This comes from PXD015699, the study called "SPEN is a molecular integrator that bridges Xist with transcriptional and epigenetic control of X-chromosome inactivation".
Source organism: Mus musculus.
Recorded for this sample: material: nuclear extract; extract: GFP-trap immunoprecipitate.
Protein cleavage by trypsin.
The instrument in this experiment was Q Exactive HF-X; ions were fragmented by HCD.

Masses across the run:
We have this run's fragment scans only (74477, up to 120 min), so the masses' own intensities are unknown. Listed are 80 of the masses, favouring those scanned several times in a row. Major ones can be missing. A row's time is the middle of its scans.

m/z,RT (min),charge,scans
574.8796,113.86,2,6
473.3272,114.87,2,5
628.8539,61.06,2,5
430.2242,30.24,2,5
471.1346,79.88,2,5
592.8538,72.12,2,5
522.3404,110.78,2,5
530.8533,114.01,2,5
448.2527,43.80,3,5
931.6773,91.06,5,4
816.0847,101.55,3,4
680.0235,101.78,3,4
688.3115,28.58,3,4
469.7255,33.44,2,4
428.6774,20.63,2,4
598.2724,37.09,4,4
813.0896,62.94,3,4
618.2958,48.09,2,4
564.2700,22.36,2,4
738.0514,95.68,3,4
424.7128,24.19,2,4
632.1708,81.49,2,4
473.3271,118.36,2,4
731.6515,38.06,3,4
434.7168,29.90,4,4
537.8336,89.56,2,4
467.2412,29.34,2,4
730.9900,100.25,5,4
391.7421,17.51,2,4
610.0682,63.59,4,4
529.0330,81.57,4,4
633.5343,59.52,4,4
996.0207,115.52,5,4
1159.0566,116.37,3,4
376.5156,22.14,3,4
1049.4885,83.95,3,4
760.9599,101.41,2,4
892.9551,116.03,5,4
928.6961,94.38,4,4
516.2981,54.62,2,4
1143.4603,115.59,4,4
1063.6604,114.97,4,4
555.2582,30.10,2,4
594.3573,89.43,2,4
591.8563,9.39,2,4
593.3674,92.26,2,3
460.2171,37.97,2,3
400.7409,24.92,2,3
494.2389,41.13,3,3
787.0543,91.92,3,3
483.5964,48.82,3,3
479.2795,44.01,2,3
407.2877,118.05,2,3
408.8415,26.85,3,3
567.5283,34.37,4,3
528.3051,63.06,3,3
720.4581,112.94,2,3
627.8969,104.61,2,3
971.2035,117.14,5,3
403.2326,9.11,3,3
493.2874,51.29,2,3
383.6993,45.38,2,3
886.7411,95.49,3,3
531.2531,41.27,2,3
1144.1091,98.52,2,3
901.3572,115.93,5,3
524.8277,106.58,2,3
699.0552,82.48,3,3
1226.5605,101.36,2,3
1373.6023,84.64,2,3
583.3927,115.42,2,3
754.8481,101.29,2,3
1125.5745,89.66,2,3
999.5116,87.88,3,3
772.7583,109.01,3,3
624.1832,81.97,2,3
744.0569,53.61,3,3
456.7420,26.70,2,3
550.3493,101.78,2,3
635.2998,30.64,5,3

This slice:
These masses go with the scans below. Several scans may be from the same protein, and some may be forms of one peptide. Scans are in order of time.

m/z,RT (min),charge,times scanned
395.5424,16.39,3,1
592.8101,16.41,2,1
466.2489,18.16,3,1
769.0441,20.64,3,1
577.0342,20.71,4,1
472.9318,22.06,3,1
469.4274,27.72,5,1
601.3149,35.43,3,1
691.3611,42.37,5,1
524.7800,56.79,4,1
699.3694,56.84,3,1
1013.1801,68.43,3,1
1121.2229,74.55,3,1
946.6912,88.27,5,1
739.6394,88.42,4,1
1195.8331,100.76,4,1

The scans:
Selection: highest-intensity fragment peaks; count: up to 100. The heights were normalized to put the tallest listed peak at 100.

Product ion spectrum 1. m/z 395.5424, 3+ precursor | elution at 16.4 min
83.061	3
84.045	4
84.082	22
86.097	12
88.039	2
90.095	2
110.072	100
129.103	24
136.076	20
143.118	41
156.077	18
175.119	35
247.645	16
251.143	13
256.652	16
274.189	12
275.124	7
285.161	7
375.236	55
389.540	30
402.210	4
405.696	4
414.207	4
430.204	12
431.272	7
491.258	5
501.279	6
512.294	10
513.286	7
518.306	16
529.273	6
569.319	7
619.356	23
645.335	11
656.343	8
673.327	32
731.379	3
Annotation: 175.119 is y1 +R, 274.189 is y2 +V, 375.236 is y3 +T, 512.294 is y4 +H, 256.652 is y4^2, 569.319 is y5 +G, 285.161 is y5^2, 656.343 is y6 +S, 430.204 is b4, 529.273 is b5 +V, 673.327 is b7 +SG, 405.696 is b8^2 +H, 247.645 is y4-18^2, 402.210 is a4, 501.279 is a5, 645.335 is a7, 389.540 is precursor-18^3, 84.045 is E-18 immonium, 110.072 is H immonium
Likeliest peptide: SGREVSGHTVR
Conf.: 0.99

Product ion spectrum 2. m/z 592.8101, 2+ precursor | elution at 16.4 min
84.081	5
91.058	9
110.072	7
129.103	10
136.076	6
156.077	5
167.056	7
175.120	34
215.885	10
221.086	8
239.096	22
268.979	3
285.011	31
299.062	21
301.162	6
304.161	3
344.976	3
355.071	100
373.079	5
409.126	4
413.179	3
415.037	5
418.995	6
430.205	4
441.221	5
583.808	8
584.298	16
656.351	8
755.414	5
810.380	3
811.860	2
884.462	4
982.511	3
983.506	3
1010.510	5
The same neutral mass as scan 1, in a different charge state and at about the same time. Recurring here: that scan's b4, y1 and y6.
Annotation: 175.120 is y1 +R, 656.351 is y6, 755.414 is y7 +V, 884.462 is y8 +E, 301.162 is b3 +SGR, 430.205 is b4 +E, 810.380 is b8, 1010.510 is b10 +TV, 413.179 is b4-17, 982.511 is a10, 583.808 is precursor-18^2, 584.298 is precursor-17^2, 110.072 is H immonium
Likeliest peptide: SGREVSGHTVR
Conf.: 0.99

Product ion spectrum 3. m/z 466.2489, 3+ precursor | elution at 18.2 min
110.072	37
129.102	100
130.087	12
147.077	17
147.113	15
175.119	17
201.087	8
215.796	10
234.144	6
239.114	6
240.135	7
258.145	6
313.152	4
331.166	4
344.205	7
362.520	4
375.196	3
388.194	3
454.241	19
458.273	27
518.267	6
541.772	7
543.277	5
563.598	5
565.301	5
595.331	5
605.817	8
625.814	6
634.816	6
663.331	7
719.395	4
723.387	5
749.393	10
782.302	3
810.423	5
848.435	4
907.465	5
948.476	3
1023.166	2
Annotation: 147.113 is y1 +K, 234.144 is y2 +S, 719.395 is y6, 848.435 is y7 +E, 634.816 is y10^2 +EYK, 258.145 is b2 +KE, 625.814 is b10^2, 129.102 is y1-18, 130.087 is y1-17, 240.135 is b2-18, 331.166 is b5-17^2
Likeliest peptide: KEYKEDLEKSK
Conf.: 0.99

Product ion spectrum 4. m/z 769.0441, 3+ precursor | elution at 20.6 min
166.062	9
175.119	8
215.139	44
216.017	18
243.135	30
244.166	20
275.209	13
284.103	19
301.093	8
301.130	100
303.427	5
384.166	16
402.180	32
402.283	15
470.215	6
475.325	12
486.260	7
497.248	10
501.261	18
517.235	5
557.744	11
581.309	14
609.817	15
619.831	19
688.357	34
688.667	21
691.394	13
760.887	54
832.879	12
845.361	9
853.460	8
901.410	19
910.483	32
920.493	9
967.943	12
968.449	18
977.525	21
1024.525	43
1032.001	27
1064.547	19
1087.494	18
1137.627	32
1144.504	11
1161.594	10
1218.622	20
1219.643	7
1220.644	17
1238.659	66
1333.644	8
Annotation: 275.209 is y2 +KK, 475.325 is y4 +SL, 691.394 is y6 +SE, 920.493 is y8 +QT, 977.525 is y9 +G, 1064.547 is y10 +S, 1161.594 is y11 +P, 581.309 is y11^2, 1218.622 is y12 +G, 609.817 is y12^2, 1333.644 is y13 +D, 967.943 is y18^2, 1032.001 is y19^2 +K, 243.135 is b2 +IE, 486.260 is b4 +KD, 1087.494 is b9, 1144.504 is b10 +G, 215.139 is a2, 501.261 is int. KDEK, 968.449 is y18^2 iso1
Likeliest peptide: IEKDEKNDDGPSGQTSESLKK
Conf.: 0.99
Apparently also in the isolation window: YHTINGHNAEVRK (2+), giving 301.130 is b2, 402.283 is y3, 853.460 is y7, 910.483 is y8, 1024.525 is y9, 1238.659 is y11

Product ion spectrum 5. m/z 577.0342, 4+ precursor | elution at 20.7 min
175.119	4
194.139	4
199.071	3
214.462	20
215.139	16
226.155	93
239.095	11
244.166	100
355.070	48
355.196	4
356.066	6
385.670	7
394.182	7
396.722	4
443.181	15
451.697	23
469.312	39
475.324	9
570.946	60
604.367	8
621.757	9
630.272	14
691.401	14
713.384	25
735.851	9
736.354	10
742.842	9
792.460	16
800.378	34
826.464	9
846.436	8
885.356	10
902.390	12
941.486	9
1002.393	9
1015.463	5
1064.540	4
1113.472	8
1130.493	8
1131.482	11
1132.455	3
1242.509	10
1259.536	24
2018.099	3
The same neutral mass as scan 4, at another charge and at about the same time. The peaks in common include that scan's y4, y6 and y10.
Annotation: 475.324 is y4, 604.367 is y5 +E, 691.401 is y6 +S, 792.460 is y7 +T, 396.722 is y7^2, 1064.540 is y10 +SGQ, 215.139 is a2
Likeliest peptide: IEKDEKNDDGPSGQTSESLKK
Conf.: 0.90
Apparently also in the isolation window: KEEREDDIDEPKPK (3+), giving 244.166 is y2, 469.312 is y4, 713.384 is y6, 826.464 is y7, 902.390 is b7, 1015.463 is b8, 1130.493 is b9, 1259.536 is b10

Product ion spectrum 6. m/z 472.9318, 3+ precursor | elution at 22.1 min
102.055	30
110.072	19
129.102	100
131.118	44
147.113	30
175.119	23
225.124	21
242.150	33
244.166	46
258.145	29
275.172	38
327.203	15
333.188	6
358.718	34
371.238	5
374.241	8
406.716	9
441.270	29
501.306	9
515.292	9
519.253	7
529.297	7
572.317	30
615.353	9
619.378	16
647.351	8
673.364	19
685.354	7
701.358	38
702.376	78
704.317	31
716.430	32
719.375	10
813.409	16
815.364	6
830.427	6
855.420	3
Annotation: 147.113 is y1 +K, 619.378 is y6, 716.430 is y7 +P, 358.718 is y7^2, 371.238 is b3 +RTI, 515.292 is b5 +GS, 572.317 is b6 +G, 701.358 is b7 +E, 129.102 is y1-18, 673.364 is a7, 258.145 is int. IGS, 102.055 is E immonium
Likeliest peptide: RTIGSGEPGVSTKK
Conf.: 0.99

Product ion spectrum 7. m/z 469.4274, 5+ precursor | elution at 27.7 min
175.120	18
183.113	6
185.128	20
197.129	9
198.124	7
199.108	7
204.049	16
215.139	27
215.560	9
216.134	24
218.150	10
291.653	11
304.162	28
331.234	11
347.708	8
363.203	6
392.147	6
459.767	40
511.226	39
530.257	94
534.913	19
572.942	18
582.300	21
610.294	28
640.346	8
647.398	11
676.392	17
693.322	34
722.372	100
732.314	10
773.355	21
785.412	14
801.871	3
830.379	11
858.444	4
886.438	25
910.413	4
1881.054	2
Annotation: 175.120 is y1 +R, 304.162 is y2 +E, 530.257 is y4 +PE, 693.322 is y5 +Y, 830.379 is y6 +H, 801.871 is y14^2, 534.913 is y14^3, 610.294 is b6-18
Likeliest peptide: EGERGVIADRGSGTQHYPEER
Conf.: 0.90

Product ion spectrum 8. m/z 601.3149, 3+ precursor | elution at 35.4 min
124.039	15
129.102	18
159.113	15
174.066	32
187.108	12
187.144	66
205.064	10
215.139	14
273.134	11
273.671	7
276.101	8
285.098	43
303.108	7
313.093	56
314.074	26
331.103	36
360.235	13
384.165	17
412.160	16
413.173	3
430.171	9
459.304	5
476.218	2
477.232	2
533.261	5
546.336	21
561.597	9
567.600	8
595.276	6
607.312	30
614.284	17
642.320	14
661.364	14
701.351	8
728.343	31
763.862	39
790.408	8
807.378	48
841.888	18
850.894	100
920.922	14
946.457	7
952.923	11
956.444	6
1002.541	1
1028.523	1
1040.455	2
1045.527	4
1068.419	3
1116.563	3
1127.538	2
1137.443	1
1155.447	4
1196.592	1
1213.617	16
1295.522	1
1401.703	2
Annotation: 946.457 is y8, 1045.527 is y9 +V, 1116.563 is y10 +A, 1213.617 is y11 +P, 607.312 is y11^2, 1401.703 is y13 +ST, 701.351 is y13^2, 215.139 is b2 +TL, 129.102 is y1-18, 1196.592 is y11-17, 187.144 is a2
Likeliest peptide: TLSVSTPAVDNNEAQKK
Conf.: 0.90

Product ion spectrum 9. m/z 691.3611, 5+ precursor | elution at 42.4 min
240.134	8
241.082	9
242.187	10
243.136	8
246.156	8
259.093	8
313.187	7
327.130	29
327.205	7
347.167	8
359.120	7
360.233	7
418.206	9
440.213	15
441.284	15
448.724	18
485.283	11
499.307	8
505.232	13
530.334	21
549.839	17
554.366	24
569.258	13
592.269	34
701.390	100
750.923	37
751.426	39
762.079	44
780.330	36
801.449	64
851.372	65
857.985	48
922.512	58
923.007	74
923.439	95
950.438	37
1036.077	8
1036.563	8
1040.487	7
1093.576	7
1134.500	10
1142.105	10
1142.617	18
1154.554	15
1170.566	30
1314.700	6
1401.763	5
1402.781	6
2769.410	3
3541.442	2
Annotation: 530.334 is y5, 499.307 is y9^2, 549.839 is y10^2 +T, 1401.763 is y13 +STD, 701.390 is y13^2, 750.923 is y14^2 +V, 801.449 is y15^2 +T, 857.985 is y16^2 +L, 922.512 is y17^2 +E, 1036.077 is y19^2 +NI, 1093.576 is y20^2 +D, 1142.105 is y21^2 +P, 242.187 is b2 +LK, 441.284 is b4 +QA, 554.366 is b5 +I, 1170.566 is b11, 241.082 is int. EE-18, 243.136 is int. IE, 259.093 is int. EE, 313.187 is int. QAI, 327.130 is int. PDN, 327.205 is int. KPT, 359.120 is int. EGGD, 440.213 is int. PDNI, 569.258 is int. PDNIE, 751.426 is y14^2 iso1, 923.007 is y17^2 iso1, 1142.617 is y21^2 iso1
Likeliest peptide: LKQAIEEEGGDPDNIELTVSTDTPNKKPTKGK
Conf.: 0.90

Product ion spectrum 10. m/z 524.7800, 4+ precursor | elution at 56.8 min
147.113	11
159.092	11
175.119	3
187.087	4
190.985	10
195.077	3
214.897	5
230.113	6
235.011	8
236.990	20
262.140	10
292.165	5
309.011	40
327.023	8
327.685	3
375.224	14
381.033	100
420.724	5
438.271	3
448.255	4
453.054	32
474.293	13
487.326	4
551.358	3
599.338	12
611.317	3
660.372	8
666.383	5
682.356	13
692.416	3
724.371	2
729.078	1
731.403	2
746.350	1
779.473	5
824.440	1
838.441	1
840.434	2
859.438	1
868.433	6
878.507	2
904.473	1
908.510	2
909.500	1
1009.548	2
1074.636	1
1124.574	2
Annotation: 147.113 is y1 +K, 438.271 is y3 +YK, 551.358 is y4 +L, 666.383 is y5 +D, 779.473 is y6 +L, 908.510 is y7 +E, 1009.548 is y8 +T, 1124.574 is y9 +D, 230.113 is b2 +TQ, 746.350 is b6, 859.438 is b7 +L, 731.403 is y12-18^2
Likeliest peptide: TQMQKELLDTELDLYKK
Conf.: 0.90

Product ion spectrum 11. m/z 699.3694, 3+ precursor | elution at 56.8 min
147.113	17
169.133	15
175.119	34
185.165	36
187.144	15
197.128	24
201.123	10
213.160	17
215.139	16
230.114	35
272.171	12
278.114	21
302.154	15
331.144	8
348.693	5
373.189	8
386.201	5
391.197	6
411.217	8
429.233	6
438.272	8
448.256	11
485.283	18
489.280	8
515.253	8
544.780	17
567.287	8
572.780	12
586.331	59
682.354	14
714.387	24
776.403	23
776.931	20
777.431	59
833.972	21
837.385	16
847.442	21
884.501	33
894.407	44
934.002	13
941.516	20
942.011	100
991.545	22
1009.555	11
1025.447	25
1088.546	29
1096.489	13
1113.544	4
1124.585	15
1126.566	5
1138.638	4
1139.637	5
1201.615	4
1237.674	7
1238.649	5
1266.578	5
The same neutral mass as scan 10, at another charge and at about the same time. Recurring here: scan 10's b2, y1, y3, y8 and y9.
Annotation: 147.113 is y1 +K, 438.272 is y3 +YK, 1009.555 is y8, 1124.585 is y9 +D, 1237.674 is y10 +L, 934.002 is y15^2, 230.114 is b2 +TQ, 991.545 is y8-18
Likeliest peptide: TQMQKELLDTELDLYKK
Conf.: 0.90

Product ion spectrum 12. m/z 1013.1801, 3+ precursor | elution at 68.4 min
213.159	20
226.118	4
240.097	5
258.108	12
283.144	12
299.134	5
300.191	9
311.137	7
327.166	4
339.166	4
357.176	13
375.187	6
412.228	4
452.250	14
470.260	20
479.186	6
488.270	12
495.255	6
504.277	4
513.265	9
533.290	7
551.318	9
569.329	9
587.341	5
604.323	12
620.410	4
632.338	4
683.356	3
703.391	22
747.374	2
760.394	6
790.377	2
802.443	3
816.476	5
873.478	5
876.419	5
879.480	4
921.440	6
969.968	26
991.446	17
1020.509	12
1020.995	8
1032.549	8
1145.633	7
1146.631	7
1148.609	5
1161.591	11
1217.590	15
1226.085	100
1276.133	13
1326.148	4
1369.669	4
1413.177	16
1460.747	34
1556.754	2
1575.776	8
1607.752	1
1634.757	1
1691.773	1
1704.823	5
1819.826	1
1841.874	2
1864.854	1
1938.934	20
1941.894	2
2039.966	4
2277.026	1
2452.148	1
Annotation: 504.277 is y4, 632.338 is y5 +Q, 760.394 is y6 +Q, 873.478 is y7 +L, 1148.609 is y9 +QF, 1460.747 is y12 +PSQ, 1575.776 is y13 +D, 1704.823 is y14 +E, 1841.874 is y15 +H, 921.440 is y15^2, 1938.934 is y16 +P, 969.968 is y16^2, 2039.966 is y17 +T, 1226.085 is y21^2, 1326.148 is y23^2 +TV, 1369.669 is y24^2 +S, 1413.177 is y25^2 +S, 213.159 is b2 +LV, 300.191 is b3 +S, 488.270 is b5 +ST, 587.341 is b6 +V, 1217.590 is y21-17^2, 470.260 is b5-18, 569.329 is b6-18, 299.134 is int. PSN, 375.187 is int. VSST, 479.186 is int. PHED, 513.265 is int. PSNIT
Likeliest peptide: LVSSTVPSNITPHEDPSQQFLQQSLER
Conf.: 0.99
Apparently also in the isolation window: FYTNPIAKPIPQTPESVGNKNNSSSNVEDTIVALNMR (4+), giving 311.137 is b2, 533.290 is y4, 604.323 is y5, 703.391 is y6, 816.476 is y7, 1032.549 is b9, 1145.633 is b10, 1161.591 is y10

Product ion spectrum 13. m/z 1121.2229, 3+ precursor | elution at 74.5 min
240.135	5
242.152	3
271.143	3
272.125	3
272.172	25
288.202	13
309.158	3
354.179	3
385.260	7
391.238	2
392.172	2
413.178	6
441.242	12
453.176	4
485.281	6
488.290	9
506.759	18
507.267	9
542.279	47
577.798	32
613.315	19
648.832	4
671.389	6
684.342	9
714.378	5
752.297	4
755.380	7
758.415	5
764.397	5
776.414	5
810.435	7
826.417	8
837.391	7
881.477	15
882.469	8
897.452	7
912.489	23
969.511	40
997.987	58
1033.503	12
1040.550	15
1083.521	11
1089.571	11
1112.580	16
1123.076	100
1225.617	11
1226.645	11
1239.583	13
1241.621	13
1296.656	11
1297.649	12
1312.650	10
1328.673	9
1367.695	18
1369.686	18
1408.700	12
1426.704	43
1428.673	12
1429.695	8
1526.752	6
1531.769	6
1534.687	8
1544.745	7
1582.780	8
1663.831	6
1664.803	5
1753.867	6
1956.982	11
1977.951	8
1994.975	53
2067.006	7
Annotation: 272.172 is y2 +PR, 385.260 is y3 +L, 671.389 is y7, 758.415 is y8 +S, 912.489 is y10 +PG, 969.511 is y11 +G, 1040.550 is y12 +A, 1312.650 is y16, 1369.686 is y17 +G, 1426.704 is y18 +G, 1582.780 is y20 +GV, 1753.867 is y22 +GN, 1994.975 is y25 +PGS, 997.987 is y25^2, 1033.503 is y26^2 +A, 272.125 is b3 +(ac)-AAS, 810.435 is b8, 881.477 is b9 +A, 441.242 is b9^2, 506.759 is b10^2 +M, 542.279 is b11^2 +A, 577.798 is b12^2 +A, 1225.617 is b13 +A, 613.315 is b13^2, 1296.656 is b14 +A, 648.832 is b14^2, 1367.695 is b15 +A, 684.342 is b15^2, 1408.700 is y18-18, 1977.951 is y25-17, 240.135 is b5-18^2, 1429.695 is b36-18^2, 413.178 is int. PGSGN, 1297.649 is b14 iso1
Likeliest peptide: (ac)-AASKPIEAAMAAAAAPGSGNGVGGGGGTAGPGSGAGTLPR
Conf.: 0.99

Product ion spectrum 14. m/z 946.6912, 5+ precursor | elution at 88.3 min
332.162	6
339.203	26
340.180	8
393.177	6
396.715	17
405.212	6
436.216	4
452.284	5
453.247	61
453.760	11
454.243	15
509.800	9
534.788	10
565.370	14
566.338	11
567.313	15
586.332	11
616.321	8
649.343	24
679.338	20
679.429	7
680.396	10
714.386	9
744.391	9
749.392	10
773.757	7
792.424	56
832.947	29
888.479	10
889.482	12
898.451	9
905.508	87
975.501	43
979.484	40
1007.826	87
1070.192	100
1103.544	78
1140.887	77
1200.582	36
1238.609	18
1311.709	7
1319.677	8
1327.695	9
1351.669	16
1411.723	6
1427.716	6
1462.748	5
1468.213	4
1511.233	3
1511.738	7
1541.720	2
Annotation: no ion series assigned
Likeliest peptide: none found

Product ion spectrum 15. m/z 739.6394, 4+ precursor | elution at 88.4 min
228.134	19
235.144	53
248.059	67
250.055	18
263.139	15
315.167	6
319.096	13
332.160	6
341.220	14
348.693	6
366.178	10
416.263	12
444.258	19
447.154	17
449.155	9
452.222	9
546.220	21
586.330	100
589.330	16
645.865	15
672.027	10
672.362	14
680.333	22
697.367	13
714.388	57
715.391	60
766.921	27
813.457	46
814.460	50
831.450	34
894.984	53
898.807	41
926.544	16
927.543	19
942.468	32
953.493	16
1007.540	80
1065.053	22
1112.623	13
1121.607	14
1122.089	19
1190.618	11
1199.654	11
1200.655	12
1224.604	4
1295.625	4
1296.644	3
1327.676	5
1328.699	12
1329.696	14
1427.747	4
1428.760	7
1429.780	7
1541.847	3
Annotation: 416.263 is y3 +LQR, 589.330 is y9^2, 645.865 is y10^2 +L, 766.921 is y12^2 +EL, 894.984 is y15^2 +GAQ, 1007.540 is y17^2 +PQ, 672.027 is y17^3, 1065.053 is y18^2 +D, 1121.607 is y19^2 +L, 1428.760 is y24^2, 263.139 is b2 +VY, 942.468 is b8, 1224.604 is b11 +PQG, 1295.625 is b12 +A, 332.160 is b3-18, 235.144 is a2, 315.167 is int. SVQ, 366.178 is int. HLD, 452.222 is int. SVQH, 672.362 is y17^3 iso1
Likeliest peptide: VYSVQHLDPQGAQELLEFTIRDLQR
Conf.: 0.99

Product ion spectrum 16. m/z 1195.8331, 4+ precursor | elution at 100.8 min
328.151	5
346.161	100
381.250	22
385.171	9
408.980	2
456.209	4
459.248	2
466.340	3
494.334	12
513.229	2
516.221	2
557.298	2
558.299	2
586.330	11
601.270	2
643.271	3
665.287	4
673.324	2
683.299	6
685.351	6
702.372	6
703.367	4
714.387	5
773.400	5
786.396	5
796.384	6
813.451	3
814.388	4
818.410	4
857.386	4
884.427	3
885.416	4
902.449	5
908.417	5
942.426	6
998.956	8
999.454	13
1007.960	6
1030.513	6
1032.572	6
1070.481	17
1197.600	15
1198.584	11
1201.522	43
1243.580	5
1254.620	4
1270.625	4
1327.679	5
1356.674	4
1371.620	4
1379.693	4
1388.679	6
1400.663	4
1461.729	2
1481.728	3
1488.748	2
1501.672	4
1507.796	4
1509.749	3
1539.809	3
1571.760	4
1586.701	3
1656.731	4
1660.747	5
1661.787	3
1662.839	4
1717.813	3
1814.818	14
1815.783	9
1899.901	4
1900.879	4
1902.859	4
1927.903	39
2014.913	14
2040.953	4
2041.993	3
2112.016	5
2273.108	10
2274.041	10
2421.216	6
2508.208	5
Annotation: no ion series assigned
Likeliest peptide: unknown

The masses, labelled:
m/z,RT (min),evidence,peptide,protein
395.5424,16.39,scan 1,SGREVSGHTVR,Sltm
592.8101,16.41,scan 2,SGREVSGHTVR,Sltm
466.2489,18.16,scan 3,KEYKEDLEKSK,Paxbp1
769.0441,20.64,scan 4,IEKDEKNDDGPSGQTSESLKK,Sltm
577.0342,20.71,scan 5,IEKDEKNDDGPSGQTSESLKK,Sltm
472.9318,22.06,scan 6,RTIGSGEPGVSTKK,Rbm26
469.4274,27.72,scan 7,EGERGVIADRGSGTQHYPEER,Sltm
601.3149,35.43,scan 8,TLSVSTPAVDNNEAQKK,Rbm26
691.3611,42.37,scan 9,LKQAIEEEGGDPDNIELTVSTDTPNKKPTKGK,Sltm
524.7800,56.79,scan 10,TQMQKELLDTELDLYKK,Rbm26
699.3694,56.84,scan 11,TQMQKELLDTELDLYKK,Rbm26
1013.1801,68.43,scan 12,LVSSTVPSNITPHEDPSQQFLQQSLER,Ints4
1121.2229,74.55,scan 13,(ac)-AASKPIEAAMAAAAAPGSGNGVGGGGGTAGPGSGAGTLPR,Tomm70
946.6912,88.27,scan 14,not assigned,-
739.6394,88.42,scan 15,VYSVQHLDPQGAQELLEFTIRDLQR,Ints4
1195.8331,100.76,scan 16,not assigned,-

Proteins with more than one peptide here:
- Scans 1, 2, 4, 5, 7 and 9: 4 peptides of SAFB-like transcription modulator (Sltm, Q8CH25). These scans cover residues 52-83, 521-541, 901-911 and 928-948 of its 1031 residues.
- Scans 6, 8, 10 and 11: 3 peptides of RNA-binding protein 26 (Rbm26, Q6NZN0). These scans cover residues 497-510, 715-731 and 813-829 of its 1012 residues.
- Scans 12 and 15: 2 peptides of Integrator complex subunit 4 (Ints4, Q8CIM8). These scans cover residues 595-646 of its 964 residues.